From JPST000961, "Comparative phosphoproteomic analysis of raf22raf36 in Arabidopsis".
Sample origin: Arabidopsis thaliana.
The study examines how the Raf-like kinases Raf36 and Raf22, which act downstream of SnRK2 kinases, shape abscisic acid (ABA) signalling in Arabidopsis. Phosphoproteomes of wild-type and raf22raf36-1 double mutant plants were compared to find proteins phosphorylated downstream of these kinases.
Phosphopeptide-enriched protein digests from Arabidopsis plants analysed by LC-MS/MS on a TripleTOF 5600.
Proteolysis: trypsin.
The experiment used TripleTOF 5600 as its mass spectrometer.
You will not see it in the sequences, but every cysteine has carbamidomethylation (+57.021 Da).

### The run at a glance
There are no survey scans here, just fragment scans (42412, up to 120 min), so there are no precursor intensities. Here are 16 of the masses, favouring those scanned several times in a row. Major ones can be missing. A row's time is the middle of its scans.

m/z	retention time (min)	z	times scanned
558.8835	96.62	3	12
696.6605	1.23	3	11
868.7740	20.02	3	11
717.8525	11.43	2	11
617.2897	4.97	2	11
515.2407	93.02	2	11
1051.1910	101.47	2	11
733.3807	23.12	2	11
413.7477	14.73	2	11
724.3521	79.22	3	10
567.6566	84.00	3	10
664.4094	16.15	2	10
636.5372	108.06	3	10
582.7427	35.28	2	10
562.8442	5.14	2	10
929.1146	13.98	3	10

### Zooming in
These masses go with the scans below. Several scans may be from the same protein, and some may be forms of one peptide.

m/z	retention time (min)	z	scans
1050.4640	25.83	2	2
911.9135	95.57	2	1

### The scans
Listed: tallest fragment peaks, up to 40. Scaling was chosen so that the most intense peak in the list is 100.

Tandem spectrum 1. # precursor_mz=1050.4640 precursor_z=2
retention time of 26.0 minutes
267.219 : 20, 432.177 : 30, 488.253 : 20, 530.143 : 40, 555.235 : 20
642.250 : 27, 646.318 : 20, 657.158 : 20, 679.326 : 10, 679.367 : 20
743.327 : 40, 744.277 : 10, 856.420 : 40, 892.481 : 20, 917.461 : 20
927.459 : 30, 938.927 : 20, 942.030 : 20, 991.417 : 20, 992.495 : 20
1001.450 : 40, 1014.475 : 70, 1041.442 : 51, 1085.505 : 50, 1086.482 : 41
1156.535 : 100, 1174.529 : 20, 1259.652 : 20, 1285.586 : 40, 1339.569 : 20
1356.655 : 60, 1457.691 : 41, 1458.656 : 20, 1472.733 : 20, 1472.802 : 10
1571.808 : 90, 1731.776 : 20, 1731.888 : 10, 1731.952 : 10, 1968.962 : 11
Labelled peaks:
mz,ion
432.18,b4-H3PO4
555.24,y5
646.32,b6-H3PO4
679.33,y7-CH4SO
743.33,y7
744.28,b6
856.42,y8
917.46,b9-H3PO4
927.46,y9
1001.45,parent-H3PO4^2
1014.48,y10
1041.44,parent-H2O^2
1085.51,y11
1086.48,b10
1156.54,y12
1259.65,b13-H3PO4
1285.59,y13
1339.57,b13-H2O
1356.66,y14
1457.69,y15
1458.66,b14
Call: S[+79.9663]FTNLTAEAASALTSSSSM[+15.9949]K
Match probability: 0.65
Competing matches: SFT[+79.9663]NLTAEAASALTSSSSM[+15.9949]K, 0.35
Source protein: Protein OXIDATIVE STRESS 3 LIKE 1 (O3L1, Q9C593)

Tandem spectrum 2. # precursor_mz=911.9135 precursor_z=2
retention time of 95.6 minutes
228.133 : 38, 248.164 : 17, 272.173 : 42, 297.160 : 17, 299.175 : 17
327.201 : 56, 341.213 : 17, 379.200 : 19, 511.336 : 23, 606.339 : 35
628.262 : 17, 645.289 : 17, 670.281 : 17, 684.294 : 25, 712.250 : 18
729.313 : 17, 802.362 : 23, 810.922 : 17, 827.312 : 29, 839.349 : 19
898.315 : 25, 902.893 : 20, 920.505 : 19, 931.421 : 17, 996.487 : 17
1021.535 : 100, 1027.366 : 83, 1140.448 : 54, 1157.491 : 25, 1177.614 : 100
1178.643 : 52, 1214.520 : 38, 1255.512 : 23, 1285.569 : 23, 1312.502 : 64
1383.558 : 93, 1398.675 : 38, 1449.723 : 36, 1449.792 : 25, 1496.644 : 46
Labelled peaks:
mz,ion
228.13,b2
272.17,y2
327.20,b3
341.21,internal VLAG
511.34,b5
628.26,y11^2
712.25,y6
729.31,y7-H3PO4
827.31,y7
898.32,y8
902.89,parent-H2O^2
1027.37,y9
1140.45,y10
1157.49,y11-H3PO4
1214.52,y12-H3PO4
1255.51,y11
1285.57,y13-H3PO4
1312.50,y12
1383.56,y13
1398.68,y14-H3PO4
1496.64,y14
Call: NLVLAGDIEADASDS[+79.9663]PR
Match probability: 0.95
Competing matches: NLVLAGDIEADAS[+79.9663]DSPR, 0.05
Source protein: Brefeldin A-inhibited guanine nucleotide-exchange protein 5 (BIG5, F4IXW2)

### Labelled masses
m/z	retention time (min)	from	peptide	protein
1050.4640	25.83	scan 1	S[+79.9663]FTNLTAEAASALTSSSSM[+15.9949]K (site uncertain)	O3L1
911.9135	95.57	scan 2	NLVLAGDIEADASDS[+79.9663]PR (site uncertain)	BIG5